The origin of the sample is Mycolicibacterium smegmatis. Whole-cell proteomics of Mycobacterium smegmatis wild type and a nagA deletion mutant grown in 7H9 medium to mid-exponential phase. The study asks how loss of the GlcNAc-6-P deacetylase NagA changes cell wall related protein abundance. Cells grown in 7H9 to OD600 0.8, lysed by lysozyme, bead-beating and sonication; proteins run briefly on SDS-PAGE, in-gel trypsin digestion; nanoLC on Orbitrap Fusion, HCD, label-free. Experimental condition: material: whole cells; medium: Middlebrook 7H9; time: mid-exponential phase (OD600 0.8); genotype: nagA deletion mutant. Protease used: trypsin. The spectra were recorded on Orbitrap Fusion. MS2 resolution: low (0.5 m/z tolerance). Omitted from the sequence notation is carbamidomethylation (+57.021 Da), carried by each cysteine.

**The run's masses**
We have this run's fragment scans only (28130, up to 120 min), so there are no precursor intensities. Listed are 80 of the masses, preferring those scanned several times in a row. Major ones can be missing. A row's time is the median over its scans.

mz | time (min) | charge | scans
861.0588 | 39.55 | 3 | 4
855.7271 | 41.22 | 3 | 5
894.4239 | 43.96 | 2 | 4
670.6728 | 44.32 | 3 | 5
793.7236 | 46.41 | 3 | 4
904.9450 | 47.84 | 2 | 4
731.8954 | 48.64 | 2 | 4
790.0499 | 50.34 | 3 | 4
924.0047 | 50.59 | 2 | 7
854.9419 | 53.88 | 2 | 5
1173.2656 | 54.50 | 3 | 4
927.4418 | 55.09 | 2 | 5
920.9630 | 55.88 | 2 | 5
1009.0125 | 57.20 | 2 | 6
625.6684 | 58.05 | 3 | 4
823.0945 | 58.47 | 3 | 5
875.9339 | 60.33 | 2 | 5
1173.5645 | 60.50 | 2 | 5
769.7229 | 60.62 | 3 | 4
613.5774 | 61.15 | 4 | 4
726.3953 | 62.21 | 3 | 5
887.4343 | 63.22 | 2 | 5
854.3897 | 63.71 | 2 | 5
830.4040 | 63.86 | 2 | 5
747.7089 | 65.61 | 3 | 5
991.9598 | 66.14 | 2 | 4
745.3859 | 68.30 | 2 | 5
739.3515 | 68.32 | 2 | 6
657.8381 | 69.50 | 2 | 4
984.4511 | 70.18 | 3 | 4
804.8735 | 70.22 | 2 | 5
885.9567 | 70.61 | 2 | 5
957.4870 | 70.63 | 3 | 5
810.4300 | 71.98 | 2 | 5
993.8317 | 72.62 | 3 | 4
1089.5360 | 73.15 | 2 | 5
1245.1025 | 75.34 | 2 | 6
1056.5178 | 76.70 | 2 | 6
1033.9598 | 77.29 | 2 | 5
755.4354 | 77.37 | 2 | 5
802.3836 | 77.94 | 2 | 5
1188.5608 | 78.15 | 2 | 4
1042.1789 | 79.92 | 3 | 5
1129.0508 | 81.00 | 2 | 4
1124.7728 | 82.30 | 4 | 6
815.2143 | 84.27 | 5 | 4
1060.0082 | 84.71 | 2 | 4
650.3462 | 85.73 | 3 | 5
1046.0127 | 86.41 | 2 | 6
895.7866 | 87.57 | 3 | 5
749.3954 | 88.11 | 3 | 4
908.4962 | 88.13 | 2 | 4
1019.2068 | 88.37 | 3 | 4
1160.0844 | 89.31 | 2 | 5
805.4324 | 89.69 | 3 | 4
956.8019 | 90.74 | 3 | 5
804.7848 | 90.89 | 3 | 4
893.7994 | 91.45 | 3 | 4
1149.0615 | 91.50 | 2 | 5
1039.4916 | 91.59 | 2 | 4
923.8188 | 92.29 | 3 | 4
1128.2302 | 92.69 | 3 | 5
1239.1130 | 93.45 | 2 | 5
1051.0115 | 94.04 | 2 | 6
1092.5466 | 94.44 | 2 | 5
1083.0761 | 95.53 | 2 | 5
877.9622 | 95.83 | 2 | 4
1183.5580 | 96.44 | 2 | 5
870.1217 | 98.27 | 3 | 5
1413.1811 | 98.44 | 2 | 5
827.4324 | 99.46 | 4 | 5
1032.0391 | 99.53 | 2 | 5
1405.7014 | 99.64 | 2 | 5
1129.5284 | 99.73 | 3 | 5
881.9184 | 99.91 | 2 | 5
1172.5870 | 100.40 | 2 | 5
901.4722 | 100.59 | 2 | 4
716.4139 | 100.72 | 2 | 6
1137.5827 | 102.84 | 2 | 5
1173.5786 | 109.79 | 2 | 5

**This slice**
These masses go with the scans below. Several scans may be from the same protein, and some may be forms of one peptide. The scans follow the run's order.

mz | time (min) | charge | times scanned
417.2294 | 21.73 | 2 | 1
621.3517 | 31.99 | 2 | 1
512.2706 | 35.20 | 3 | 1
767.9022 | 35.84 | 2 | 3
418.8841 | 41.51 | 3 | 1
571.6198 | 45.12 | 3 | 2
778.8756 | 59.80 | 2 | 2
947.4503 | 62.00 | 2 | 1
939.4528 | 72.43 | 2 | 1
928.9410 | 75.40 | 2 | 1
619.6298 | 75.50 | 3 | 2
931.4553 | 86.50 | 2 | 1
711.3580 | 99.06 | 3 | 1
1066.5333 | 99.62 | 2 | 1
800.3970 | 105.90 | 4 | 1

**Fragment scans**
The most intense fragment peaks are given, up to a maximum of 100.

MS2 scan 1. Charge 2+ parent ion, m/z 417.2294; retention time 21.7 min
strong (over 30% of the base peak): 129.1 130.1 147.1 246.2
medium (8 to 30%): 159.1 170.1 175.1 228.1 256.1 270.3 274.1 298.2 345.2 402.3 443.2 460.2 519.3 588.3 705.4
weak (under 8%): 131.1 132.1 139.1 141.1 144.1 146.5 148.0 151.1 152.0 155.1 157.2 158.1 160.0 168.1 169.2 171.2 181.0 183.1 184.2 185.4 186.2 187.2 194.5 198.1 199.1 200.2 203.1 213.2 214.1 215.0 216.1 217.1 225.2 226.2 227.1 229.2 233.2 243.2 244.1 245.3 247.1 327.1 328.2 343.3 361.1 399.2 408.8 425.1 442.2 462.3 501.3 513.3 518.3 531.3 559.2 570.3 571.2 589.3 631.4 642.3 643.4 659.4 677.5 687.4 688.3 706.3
Sequences that fit:
* KWGTDVK | 0.99
Protein: ornithine aminotransferase (MSMEI_1378, I7G3X8)
Explained peaks: 129.1: y_1-H2O, 147.1: y_1, 246.2: y_2, 159.1: imm(W), 519.3: y_5, 705.4: y_6, 588.3: b_5, 298.2: b_2-NH3, 228.1: y_2-H2O or b_4-H2O++, 706.3: y_6 iso1, 571.2: b_5-NH3, 589.3: b_5 iso1, 570.3: b_5-H2O, 361.1: y_3, 462.3: y_4, 501.3: y_5-H2O

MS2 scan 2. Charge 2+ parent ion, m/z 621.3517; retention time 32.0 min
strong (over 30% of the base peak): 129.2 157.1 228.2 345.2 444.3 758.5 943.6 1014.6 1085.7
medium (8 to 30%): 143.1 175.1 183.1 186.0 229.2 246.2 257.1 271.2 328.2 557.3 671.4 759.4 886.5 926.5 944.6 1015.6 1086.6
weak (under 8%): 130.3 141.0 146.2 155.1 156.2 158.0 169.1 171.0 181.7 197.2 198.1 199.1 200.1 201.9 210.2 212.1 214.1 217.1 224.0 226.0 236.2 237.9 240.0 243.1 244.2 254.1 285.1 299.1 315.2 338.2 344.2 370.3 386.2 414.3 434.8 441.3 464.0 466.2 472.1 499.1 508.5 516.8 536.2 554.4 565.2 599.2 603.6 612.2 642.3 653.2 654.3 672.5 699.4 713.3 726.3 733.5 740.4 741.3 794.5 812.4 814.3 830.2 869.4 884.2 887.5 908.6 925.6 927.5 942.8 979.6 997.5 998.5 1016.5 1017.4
Sequences that fit:
* GVAAGQSNIVVAR | 0.99
Protein: ornithine aminotransferase (MSMEI_1378, I7G3X8)
Explained peaks: 943.6: y_9, 228.2: b_3, 758.5: y_7, 157.1: b_2, 129.2: a_2, 1014.6: y_10, 444.3: y_4, 345.2: y_3, 1085.7: y_11, 886.5: y_8, 671.4: y_6, 759.4: y_7 iso1, 246.2: y_2, 175.1: y_1, 944.6: y_9 iso1, 557.3: y_5, 328.2: a_5 or y_3-NH3, 1015.6: y_10 iso1, 926.5: y_9-NH3, 1086.6: y_11 iso1, 271.2: a_4, 299.1: b_4, 338.2: b_5-H2O, 200.1: a_3, 466.2: b_6-H2O, 925.6: y_9-H2O, 740.4: y_7-H2O, 927.5: y_9-NH3 iso1, 554.4: b_7-NH3, 979.6: b_11-NH3, 887.5: y_8 iso1, 210.2: b_3-H2O, 672.5: y_6 iso1

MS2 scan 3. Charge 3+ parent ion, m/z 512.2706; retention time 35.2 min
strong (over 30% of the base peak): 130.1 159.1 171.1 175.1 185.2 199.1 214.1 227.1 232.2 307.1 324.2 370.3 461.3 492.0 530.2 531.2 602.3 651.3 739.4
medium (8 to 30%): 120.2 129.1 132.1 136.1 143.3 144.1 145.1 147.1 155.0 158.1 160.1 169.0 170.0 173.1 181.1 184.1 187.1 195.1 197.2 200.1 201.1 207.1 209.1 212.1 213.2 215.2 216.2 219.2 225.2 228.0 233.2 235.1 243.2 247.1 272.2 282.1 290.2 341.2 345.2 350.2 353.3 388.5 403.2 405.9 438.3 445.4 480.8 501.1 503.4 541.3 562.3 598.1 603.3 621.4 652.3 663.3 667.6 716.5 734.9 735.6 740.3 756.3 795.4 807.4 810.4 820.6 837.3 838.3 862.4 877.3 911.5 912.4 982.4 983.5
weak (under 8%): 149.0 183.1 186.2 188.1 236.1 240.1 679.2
Sequences that fit:
* NPEIVATAHAQLDR | 0.99
Protein: ornithine aminotransferase (MSMEI_1378, I7G3X8)
Explained peaks: 602.3: y_5, 175.1: y_1, 492.0: y_9++, 370.3: y_6++, 531.2: y_4, 739.4: y_6, 603.3: y_5 iso1, 195.1: b_2-NH3, 911.5: y_8, 405.9: y_7++, 598.1: y_11++, 810.4: y_7, 541.3: y_10++, 212.1: b_2, 982.4: y_9, 341.2: b_3, 290.2: y_2, 184.1: a_2, 403.2: y_3, 912.4: y_8 iso1, 740.3: y_6 iso1

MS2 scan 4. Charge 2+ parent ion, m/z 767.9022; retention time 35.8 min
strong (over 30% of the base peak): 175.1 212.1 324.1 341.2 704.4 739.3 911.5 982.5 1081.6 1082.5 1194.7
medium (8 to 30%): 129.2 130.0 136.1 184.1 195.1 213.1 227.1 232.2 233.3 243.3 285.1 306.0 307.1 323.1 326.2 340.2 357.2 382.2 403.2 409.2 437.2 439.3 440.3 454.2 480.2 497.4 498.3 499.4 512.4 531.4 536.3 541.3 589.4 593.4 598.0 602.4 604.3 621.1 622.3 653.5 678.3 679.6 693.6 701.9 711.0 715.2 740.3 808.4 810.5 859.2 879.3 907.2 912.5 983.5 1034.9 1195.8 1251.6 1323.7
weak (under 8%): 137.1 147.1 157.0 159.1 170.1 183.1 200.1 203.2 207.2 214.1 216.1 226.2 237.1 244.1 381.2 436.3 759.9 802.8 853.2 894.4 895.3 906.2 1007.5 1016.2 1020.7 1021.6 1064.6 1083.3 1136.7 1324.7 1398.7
Same neutral mass as scan 3, in a different charge state. Recurring here: scan 3's y_4, y_5, y_6, y_7, y_8, y_9, y_10++ and y_11++.
Sequences that fit:
* NPEIVATAHAQLDR | 0.99
Protein: ornithine aminotransferase (MSMEI_1378, I7G3X8)
Explained peaks: 982.5: y_9, 341.2: b_3, 1081.6: y_10, 212.1: b_2, 739.3: y_6, 1194.7: y_11, 911.5: y_8, 175.1: y_1, 1082.5: y_10 iso1, 324.1: b_3-NH3, 983.5: y_9 iso1, 454.2: b_4, 810.5: y_7, 711.0: y_13++, 602.4: y_5, 195.1: b_2-NH3, 1323.7: y_12, 437.2: b_4-NH3, 740.3: y_6 iso1, 536.3: b_5-NH3, 1195.8: y_11 iso1, 598.0: y_11++, 912.5: y_8 iso1, 541.3: y_10++, 323.1: b_3-H2O, 403.2: y_3, 184.1: a_2, 531.4: y_4, 436.3: b_4-H2O, 1324.7: y_12 iso1, 1064.6: y_10-NH3

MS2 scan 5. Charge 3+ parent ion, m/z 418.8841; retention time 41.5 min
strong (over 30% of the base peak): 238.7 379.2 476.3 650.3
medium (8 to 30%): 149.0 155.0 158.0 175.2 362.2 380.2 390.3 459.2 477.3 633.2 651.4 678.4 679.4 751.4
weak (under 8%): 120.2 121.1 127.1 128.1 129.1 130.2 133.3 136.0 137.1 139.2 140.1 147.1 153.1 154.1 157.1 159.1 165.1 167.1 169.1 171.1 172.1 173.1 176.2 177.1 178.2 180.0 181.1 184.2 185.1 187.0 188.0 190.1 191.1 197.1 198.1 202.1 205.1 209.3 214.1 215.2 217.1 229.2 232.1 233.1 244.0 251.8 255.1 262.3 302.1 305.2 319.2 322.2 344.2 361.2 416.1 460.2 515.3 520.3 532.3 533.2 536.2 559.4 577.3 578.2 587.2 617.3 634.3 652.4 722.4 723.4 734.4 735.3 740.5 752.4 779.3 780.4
Sequences that fit:
* RGFGPYTPGFR | 0.99
Protein: ornithine aminotransferase (MSMEI_1378, I7G3X8)
Explained peaks: 476.3: y_4, 379.2: y_3, 238.7: y_4++, 175.2: y_1, 678.4: b_6, 477.3: y_4 iso1, 390.3: b_7++ or a_4, 459.2: y_4-NH3, 158.0: y_1-NH3, 679.4: b_6 iso1, 380.2: y_3 iso1, 344.2: b_3-NH3, 322.2: y_2, 515.3: b_5, 305.2: y_2-NH3, 136.0: imm(Y), 197.1: b_2-NH3, 577.3: y_5, 120.2: imm(F), 460.2: y_4-NH3 iso1, 740.5: y_6, 214.1: b_2, 578.2: y_5 iso1

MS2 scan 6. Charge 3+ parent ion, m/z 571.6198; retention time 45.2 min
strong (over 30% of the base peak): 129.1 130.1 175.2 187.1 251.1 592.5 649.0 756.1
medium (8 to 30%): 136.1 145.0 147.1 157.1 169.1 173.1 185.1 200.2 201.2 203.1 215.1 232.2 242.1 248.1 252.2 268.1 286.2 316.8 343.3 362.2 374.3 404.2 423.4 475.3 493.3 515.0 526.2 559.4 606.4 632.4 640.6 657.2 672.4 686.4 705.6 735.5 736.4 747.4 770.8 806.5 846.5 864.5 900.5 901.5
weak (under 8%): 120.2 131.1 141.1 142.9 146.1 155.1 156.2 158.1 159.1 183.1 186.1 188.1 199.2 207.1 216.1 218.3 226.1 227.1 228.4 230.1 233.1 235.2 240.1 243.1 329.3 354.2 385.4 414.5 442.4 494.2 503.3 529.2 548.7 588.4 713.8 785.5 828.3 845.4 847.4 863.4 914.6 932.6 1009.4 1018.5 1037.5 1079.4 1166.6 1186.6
Sequences that fit:
* TTTIISFSDDETARR | 0.99
Protein: ornithine aminotransferase (MSMEI_1378, I7G3X8)
Explained peaks: 649.0: y_11++, 592.5: y_10++, 756.1: y_13++, 175.2: y_1, 705.6: y_12++, 185.1: b_2-H2O, 475.3: y_8++, 286.2: b_3-H2O, 316.8: y_5++, 157.1: y_1-H2O, 806.5: y_14++, 203.1: b_2, 632.4: y_5, 747.4: y_6, 548.7: y_9++, 503.3: y_4, 120.2: imm(F)

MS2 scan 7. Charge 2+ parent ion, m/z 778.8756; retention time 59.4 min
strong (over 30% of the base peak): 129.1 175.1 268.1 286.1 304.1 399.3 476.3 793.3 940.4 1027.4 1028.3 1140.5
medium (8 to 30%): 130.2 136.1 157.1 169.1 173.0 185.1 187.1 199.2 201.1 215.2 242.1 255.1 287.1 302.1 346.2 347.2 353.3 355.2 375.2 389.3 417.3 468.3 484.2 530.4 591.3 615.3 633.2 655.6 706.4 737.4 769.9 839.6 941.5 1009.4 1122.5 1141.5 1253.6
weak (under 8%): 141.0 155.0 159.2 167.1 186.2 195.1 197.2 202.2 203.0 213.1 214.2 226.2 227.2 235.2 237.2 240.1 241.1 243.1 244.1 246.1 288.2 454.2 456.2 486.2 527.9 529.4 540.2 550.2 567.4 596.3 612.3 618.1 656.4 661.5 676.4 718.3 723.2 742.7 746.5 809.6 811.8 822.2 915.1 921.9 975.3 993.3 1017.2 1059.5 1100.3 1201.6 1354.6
Against scan 6, the neutral mass is about 156.10 Da lighter. Shared peaks include that scan's b_2. Shifted by that mass: scan 6's y_4 to 347.2 (y_3 here), y_5 to 476.3 (y_4 here), y_6 to 591.3 (y_5 here).
Sequences that fit:
* TTTIISFSDDETAR | 0.99
Protein: ornithine aminotransferase (MSMEI_1378, I7G3X8)
Explained peaks: 1027.4: y_9, 1140.5: y_10, 286.1: b_3-H2O, 1028.3: y_9 iso1, 175.1: y_1 or a_2, 304.1: b_3, 793.3: y_7, 399.3: b_4-H2O, 940.4: y_8, 476.3: y_4, 185.1: b_2-H2O, 1141.5: y_10 iso1, 347.2: y_3, 1253.6: y_11, 417.3: b_4, 591.3: y_5, 706.4: y_6, 1122.5: y_10-H2O, 157.1: y_1-H2O, 1009.4: y_9-H2O, 530.4: b_5, 941.5: y_8 iso1, 769.9: precursor-H2O++, 203.0: b_2, 746.5: b_7-H2O, 246.1: y_2

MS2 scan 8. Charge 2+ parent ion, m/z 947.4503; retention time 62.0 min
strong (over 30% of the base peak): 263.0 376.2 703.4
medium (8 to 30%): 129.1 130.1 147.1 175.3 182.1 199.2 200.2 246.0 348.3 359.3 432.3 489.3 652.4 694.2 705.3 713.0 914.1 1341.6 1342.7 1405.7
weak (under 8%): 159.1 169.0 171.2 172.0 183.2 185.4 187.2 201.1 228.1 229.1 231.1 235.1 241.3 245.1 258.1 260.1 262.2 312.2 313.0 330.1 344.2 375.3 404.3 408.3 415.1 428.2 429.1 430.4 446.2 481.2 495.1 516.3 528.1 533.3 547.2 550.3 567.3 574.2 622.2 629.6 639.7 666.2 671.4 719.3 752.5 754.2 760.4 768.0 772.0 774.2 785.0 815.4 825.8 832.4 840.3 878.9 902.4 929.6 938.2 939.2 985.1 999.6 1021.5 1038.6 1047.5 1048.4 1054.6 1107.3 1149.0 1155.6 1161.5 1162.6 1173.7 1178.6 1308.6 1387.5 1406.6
Sequences that fit:
* DM[Oxidation]ILPM[Oxidation]NSGAEAVESGIK | 0.99
Protein: ornithine aminotransferase (MSMEI_1378, I7G3X8)
Explained peaks: 263.0: b_2, 376.2: b_3, 703.4: y_7, 1405.7: y_14, 130.1: y_1-NH3, 348.3: a_3, 129.1: y_1-H2O, 147.1: y_1, 246.0: b_2-NH3, 694.2: y_14-H2O++, 705.3: a_6, 489.3: b_4, 245.1: b_2-H2O, 1047.5: y_11, 404.3: y_4, 832.4: y_8, 815.4: y_8-NH3, 260.1: y_2, 516.3: y_5-NH3, 235.1: a_2, 1308.6: y_13, 533.3: y_5, 1048.4: y_11 iso1, 1161.5: y_12, 1406.6: y_14 iso1

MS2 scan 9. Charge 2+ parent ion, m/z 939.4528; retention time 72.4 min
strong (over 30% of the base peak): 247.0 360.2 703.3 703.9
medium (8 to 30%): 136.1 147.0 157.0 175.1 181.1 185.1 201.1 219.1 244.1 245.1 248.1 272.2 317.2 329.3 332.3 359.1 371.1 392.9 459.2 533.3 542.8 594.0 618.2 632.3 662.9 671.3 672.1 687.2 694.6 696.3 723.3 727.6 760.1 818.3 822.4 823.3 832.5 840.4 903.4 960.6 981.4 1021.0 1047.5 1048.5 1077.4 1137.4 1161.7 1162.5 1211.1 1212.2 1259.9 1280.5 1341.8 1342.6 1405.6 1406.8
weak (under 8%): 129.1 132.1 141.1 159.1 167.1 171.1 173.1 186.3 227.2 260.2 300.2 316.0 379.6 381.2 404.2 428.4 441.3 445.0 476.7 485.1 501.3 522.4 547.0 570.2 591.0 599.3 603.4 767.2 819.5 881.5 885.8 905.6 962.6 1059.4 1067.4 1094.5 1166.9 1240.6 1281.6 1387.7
Compared with scan 8, the neutral mass is about 15.99 Da lighter. Recurring here: scan 8's y_2, y_4, y_5, y_7, y_8, y_11, y_12 and y_14. Shifted by that mass: that scan's b_2 to 247.0, b_3 to 360.2.
Sequences that fit:
* DMILPM[Oxidation]NSGAEAVESGIK | 0.99
Protein: ornithine aminotransferase (MSMEI_1378, I7G3X8)
Explained peaks: 247.0: b_2, 703.3: y_7, 360.2: b_3, 219.1: a_2, 832.5: y_8, 533.3: y_5, 903.4: y_9, 1405.6: y_14, 1161.7: y_12, 960.6: y_10, 760.1: y_15++, 1047.5: y_11, 632.3: y_6, 147.0: y_1, 332.3: a_3, 317.2: y_3, 129.1: y_1-H2O, 260.2: y_2, 404.2: y_4, 570.2: b_5, 300.2: y_3-NH3, 1387.7: y_14-H2O

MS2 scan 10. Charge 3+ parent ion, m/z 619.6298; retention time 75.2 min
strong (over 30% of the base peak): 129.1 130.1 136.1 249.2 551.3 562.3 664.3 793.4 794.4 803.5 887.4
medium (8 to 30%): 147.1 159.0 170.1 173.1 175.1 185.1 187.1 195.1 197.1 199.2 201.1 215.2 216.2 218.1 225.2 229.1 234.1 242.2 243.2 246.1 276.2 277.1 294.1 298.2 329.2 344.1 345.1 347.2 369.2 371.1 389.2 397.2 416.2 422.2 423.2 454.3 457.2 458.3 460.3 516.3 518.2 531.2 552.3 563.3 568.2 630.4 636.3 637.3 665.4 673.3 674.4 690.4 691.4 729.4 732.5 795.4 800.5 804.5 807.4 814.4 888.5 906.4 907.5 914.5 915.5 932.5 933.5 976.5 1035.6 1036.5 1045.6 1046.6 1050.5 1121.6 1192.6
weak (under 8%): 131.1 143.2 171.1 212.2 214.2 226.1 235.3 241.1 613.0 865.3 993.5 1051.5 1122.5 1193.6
Sequences that fit:
* YLDCLAAYSAVNFGHR | 0.99
Protein: ornithine aminotransferase (MSMEI_1378, I7G3X8)
Explained peaks: 136.1: imm(Y), 249.2: a_2, 887.4: y_8, 1050.5: y_9, 175.1: y_1, 630.4: y_5, 729.4: y_6, 800.5: y_7, 516.3: y_4, 1121.6: y_10, 1192.6: y_11, 888.5: y_8 iso1, 637.3: a_5, 369.2: y_3, 807.4: b_7, 1051.5: y_9 iso1, 1122.5: y_10 iso1, 1193.6: y_11 iso1

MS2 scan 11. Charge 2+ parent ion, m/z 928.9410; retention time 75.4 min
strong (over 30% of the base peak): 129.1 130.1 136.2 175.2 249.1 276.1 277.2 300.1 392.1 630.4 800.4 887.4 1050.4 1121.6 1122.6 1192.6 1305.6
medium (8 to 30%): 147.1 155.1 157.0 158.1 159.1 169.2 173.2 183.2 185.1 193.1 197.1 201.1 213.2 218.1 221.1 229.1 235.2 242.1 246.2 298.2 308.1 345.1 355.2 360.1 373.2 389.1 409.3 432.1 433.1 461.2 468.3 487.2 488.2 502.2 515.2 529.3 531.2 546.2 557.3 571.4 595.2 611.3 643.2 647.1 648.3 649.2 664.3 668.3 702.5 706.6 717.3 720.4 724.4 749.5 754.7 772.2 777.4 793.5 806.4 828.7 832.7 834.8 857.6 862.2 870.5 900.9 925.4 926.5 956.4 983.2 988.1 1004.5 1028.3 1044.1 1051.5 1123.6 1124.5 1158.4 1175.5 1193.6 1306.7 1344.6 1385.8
Same neutral mass as scan 10, in a different charge state and at about the same time. Shared peaks include scan 10's y_1, y_5, y_7, y_8, y_9, y_10 and y_11.
Sequences that fit:
* YLDCLAAYSAVNFGHR | 0.99
Protein: ornithine aminotransferase (MSMEI_1378, I7G3X8)
Explained peaks: 1192.6: y_11, 887.4: y_8, 1050.4: y_9, 175.2: y_1, 1121.6: y_10, 249.1: a_2, 800.4: y_7, 392.1: b_3, 277.2: b_2, 1122.6: y_10 iso1, 630.4: y_5, 1305.6: y_12, 1193.6: y_11 iso1, 1051.5: y_9 iso1, 1306.7: y_12 iso1

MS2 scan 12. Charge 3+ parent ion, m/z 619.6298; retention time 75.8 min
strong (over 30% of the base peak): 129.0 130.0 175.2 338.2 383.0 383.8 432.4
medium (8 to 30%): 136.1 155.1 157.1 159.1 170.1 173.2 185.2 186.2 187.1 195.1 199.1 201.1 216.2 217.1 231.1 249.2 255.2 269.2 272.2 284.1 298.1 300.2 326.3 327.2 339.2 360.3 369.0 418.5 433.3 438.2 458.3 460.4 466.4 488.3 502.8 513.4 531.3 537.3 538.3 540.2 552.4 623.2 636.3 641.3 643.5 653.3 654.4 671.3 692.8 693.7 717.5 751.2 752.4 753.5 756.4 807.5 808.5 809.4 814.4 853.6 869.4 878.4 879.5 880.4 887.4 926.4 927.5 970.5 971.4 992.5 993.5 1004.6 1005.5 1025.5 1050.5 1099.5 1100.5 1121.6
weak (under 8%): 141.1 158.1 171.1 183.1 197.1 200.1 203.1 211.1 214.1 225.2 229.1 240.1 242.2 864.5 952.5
Same precursor as scan 10. Shared peaks include that scan's b_7, y_1, y_8, y_9 and y_10.
Sequences that fit:
* YLDCLAAYSAVNFGHR | 0.90
Protein: ornithine aminotransferase (MSMEI_1378, I7G3X8)
Explained peaks: 175.2: y_1, 136.1: imm(Y), 653.3: y_12++, 970.5: b_8, 807.5: b_7, 249.2: a_2, 671.3: b_12++, 552.4: b_4 or y_10-H2O++, 887.4: y_8, 971.4: b_8 iso1, 1121.6: y_10, 1050.5: y_9, 952.5: b_8-H2O

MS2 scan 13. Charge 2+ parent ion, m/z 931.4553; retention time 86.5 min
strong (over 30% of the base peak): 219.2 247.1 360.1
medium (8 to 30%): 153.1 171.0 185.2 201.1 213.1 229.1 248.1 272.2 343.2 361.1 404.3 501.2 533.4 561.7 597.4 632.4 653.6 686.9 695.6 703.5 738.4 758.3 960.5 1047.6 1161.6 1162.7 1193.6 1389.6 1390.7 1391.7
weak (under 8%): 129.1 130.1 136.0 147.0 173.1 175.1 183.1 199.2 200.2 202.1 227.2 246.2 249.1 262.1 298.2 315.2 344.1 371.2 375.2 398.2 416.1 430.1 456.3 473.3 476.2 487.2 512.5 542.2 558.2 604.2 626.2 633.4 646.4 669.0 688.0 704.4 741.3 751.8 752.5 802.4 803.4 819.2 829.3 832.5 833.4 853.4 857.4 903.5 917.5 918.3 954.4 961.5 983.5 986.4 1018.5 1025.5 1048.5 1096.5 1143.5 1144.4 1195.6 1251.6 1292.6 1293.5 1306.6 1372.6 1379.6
Compared with scan 9, this peptide measures about 16.00 Da lighter. Recurring here: scan 9's y_5, y_6, y_7, y_8, y_9, y_10, y_11 and y_12. Shifted by that mass: that scan's y_14 to 1389.6.
Sequences that fit:
* DMILPMNSGAEAVESGIK | 0.99
Protein: ornithine aminotransferase (MSMEI_1378, I7G3X8)
Explained peaks: 247.1: b_2, 360.1: b_3, 219.2: a_2, 695.6: y_14++, 1390.7: y_14 iso1, 1389.6: y_14, 343.2: b_3-NH3, 703.5: y_7, 960.5: y_10, 533.4: y_5, 361.1: b_3 iso1, 1161.6: y_12, 1047.6: y_11, 229.1: b_2-H2O, 404.3: y_4, 632.4: y_6, 1048.5: y_11 iso1, 961.5: y_10 iso1, 129.1: y_1-H2O, 903.5: y_9, 832.5: y_8, 473.3: b_4, 1292.6: y_13, 147.0: y_1, 704.4: y_7 iso1, 1372.6: y_14-NH3

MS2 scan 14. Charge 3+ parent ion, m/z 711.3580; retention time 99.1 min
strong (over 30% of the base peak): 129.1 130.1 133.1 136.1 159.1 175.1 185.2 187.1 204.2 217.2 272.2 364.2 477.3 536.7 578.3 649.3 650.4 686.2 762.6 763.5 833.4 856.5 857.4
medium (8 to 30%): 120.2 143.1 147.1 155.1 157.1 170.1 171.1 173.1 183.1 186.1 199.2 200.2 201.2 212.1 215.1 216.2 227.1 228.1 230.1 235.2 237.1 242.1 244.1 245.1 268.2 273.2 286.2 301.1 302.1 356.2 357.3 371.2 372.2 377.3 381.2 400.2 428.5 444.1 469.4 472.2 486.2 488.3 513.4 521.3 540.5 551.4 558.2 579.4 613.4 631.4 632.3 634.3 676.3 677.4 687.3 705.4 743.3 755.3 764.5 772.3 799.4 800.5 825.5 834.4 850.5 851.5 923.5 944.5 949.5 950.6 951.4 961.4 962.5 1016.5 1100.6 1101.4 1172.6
Sequences that fit:
* AFHSDQLGPFAQALATLCGK | 0.99
Protein: ornithine aminotransferase (MSMEI_1378, I7G3X8)
Explained peaks: 762.6: y_7, 856.5: b_8, 649.3: y_6, 364.2: y_3, 477.3: y_4, 578.3: y_5, 857.4: b_8 iso1, 763.5: y_7 iso1, 686.2: b_13++ or b_6, 130.1: y_1-NH3, 833.4: y_8, 129.1: y_1-H2O, 204.2: y_2, 356.2: b_3, 799.4: b_7, 944.5: y_9-NH3, 834.4: y_8 iso1, 579.4: y_5 iso1, 558.2: b_5, 147.1: y_1, 1100.6: b_10, 631.4: y_6-H2O, 400.2: b_7++, 705.4: precursor-H2O+++, 961.4: y_9, 120.2: imm(F), 1101.4: b_10 iso1

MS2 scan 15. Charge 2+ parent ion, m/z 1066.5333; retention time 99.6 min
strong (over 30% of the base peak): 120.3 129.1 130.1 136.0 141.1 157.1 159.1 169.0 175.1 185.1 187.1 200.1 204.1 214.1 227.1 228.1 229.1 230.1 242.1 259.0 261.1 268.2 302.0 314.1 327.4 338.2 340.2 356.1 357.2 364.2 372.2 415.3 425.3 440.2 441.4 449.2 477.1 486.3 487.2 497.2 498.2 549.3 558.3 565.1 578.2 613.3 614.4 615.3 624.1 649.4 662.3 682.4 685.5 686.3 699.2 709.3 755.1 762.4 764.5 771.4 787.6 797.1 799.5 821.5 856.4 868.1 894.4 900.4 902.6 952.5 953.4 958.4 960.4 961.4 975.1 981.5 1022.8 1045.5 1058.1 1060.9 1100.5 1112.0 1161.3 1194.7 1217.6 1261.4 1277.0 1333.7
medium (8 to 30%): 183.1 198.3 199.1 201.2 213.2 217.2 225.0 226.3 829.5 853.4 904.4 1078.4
The same neutral mass as scan 14, in a different charge state. Shared peaks include scan 14's b_10, y_2, y_3, y_4, y_5, y_6, y_7 and y_9.
Sequences that fit:
* AFHSDQLGPFAQALATLCGK | 0.99
Protein: ornithine aminotransferase (MSMEI_1378, I7G3X8)
Explained peaks: 686.3: b_6, 477.1: y_4, 364.2: y_3, 1333.7: y_13, 558.3: b_5, 649.4: y_6, 356.1: b_3, 961.4: y_9, 762.4: y_7, 578.2: y_5, 129.1: y_1-H2O, 799.5: b_7, 856.4: b_8, 204.1: y_2, 1100.5: b_10, 120.3: imm(F)

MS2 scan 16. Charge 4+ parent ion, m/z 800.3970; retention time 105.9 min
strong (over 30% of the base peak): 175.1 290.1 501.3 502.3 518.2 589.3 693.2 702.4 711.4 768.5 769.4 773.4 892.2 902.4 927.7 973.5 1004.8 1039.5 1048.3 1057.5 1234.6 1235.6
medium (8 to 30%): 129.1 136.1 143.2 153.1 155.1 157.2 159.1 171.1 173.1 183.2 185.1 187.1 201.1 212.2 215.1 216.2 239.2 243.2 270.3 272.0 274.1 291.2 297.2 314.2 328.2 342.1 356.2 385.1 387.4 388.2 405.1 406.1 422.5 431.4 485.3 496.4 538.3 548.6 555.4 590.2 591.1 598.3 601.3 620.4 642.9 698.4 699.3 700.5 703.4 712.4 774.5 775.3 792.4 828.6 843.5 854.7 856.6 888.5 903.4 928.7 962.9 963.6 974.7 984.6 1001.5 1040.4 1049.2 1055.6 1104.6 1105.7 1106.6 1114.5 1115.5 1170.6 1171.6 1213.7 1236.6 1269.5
Sequences that fit:
* [Acetyl]-TILDNVNHGLDPHDAGAAATSIAEAIALDDR | 0.99
Protein: ornithine aminotransferase (MSMEI_1378, I7G3X8)
Explained peaks: 927.7: b_18++, 290.1: y_2, 1234.6: b_11, 589.3: y_5, 702.4: y_6, 1235.6: b_11 iso1, 175.1: y_1, 892.2: b_17++, 973.5: y_9, 518.2: y_4, 773.4: y_7, 902.4: y_8, 1057.5: b_21++, 405.1: y_3, 974.7: y_9 iso1, 590.2: y_5 iso1, 962.9: b_19++, 703.4: y_6 iso1, 856.6: b_16++, 903.4: y_8 iso1, 774.5: y_7 iso1, 1104.6: b_22-H2O++, 698.4: b_6, 387.4: y_7++, 239.2: b_2-H2O, 792.4: b_14++, 1213.7: b_24++, 485.3: b_4

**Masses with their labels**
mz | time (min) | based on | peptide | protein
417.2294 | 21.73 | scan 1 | KWGTDVK | ornithine aminotransferase (I7G3X8)
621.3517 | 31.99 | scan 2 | GVAAGQSNIVVAR | ornithine aminotransferase (I7G3X8)
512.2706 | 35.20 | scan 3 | NPEIVATAHAQLDR | ornithine aminotransferase (I7G3X8)
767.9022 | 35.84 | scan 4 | NPEIVATAHAQLDR | ornithine aminotransferase (I7G3X8)
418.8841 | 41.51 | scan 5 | RGFGPYTPGFR | ornithine aminotransferase (I7G3X8)
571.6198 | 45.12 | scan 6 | TTTIISFSDDETARR | ornithine aminotransferase (I7G3X8)
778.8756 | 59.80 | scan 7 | TTTIISFSDDETAR | ornithine aminotransferase (I7G3X8)
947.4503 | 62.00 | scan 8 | DM[Oxidation]ILPM[Oxidation]NSGAEAVESGIK | ornithine aminotransferase (I7G3X8)
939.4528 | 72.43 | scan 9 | DMILPM[Oxidation]NSGAEAVESGIK | ornithine aminotransferase (I7G3X8)
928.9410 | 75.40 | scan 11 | YLDCLAAYSAVNFGHR | ornithine aminotransferase (I7G3X8)
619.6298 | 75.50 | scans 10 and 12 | YLDCLAAYSAVNFGHR | ornithine aminotransferase (I7G3X8)
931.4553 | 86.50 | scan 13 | DMILPMNSGAEAVESGIK | ornithine aminotransferase (I7G3X8)
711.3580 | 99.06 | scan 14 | AFHSDQLGPFAQALATLCGK | ornithine aminotransferase (I7G3X8)
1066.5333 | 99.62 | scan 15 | AFHSDQLGPFAQALATLCGK | ornithine aminotransferase (I7G3X8)
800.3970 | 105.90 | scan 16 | [Acetyl]-TILDNVNHGLDPHDAGAAATSIAEAIALDDR | ornithine aminotransferase (I7G3X8)

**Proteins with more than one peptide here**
- Scans 1, 2, 3, 4, 5, 6, 7, 8, 9, 10, 11, 12, 13, 14, 15 and 16: 10 peptides of ornithine aminotransferase (MSMEI_1378, I7G3X8). These scans cover residues 10-40, 69-98, 105-142, 146-165 and 172-196 of its 430 residues.